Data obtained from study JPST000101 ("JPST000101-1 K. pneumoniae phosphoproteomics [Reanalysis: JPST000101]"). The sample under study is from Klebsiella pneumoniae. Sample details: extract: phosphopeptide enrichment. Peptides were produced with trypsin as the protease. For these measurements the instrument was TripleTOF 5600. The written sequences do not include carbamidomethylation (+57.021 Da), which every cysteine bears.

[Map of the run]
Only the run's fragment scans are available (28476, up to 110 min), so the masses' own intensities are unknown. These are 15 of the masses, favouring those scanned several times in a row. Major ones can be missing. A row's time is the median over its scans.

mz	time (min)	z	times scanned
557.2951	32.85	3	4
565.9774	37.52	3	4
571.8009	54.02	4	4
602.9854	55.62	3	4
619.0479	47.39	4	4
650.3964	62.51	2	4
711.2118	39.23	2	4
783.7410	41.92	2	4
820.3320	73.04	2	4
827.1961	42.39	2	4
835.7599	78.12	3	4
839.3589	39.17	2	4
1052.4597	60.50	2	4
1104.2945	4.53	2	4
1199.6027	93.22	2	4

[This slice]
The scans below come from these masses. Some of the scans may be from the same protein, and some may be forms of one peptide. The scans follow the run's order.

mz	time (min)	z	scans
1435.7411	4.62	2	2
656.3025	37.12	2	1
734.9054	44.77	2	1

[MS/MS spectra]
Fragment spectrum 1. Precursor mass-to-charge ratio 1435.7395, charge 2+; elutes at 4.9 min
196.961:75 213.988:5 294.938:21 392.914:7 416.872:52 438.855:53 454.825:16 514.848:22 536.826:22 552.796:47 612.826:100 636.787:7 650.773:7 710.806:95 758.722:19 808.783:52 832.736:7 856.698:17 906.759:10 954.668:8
Leading candidate: not identified

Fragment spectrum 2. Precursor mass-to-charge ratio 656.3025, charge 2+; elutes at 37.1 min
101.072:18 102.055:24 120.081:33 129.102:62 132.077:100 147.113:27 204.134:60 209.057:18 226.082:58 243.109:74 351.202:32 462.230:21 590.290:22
Leading candidate: NQEADFQQFGK
Match probability: 0.90
Peak labels: 243.109 [b2], 129.102 [y1-H2O], 204.134 [y2], 226.082 [b2-NH3], 120.081 [Imm-F], 351.202 [y3], 147.113 [y1], 102.055 [Imm-E], 590.290 [y5-NH3], 462.230 [y4-NH3], 101.072 [Imm-Q]

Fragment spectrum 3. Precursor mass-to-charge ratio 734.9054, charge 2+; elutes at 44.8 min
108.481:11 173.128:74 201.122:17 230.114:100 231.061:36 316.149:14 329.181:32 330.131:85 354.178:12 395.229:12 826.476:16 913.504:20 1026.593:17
Leading candidate: DDVILSPQQVQVK
Match probability: 0.90
Peak labels: 330.131 [b3], 231.061 [b2], 913.504 [y8], 1026.593 [y9], 826.476 [y7], 354.178 [internal PQQ]

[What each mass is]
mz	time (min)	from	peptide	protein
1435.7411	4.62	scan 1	unassigned	-
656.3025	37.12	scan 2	NQEADFQQFGK	DUF2884 domain-containing protein (A0A1V7Q647)
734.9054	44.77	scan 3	DDVILSPQQVQVK	DUF2884 domain-containing protein (A0A1V7Q647)

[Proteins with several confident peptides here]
- Scans 2 and 3: 2 peptides of DUF2884 domain-containing protein (B6I68_27075, A0A1V7Q647). These scans cover residues 30-42 and 208-218 of its 239 residues.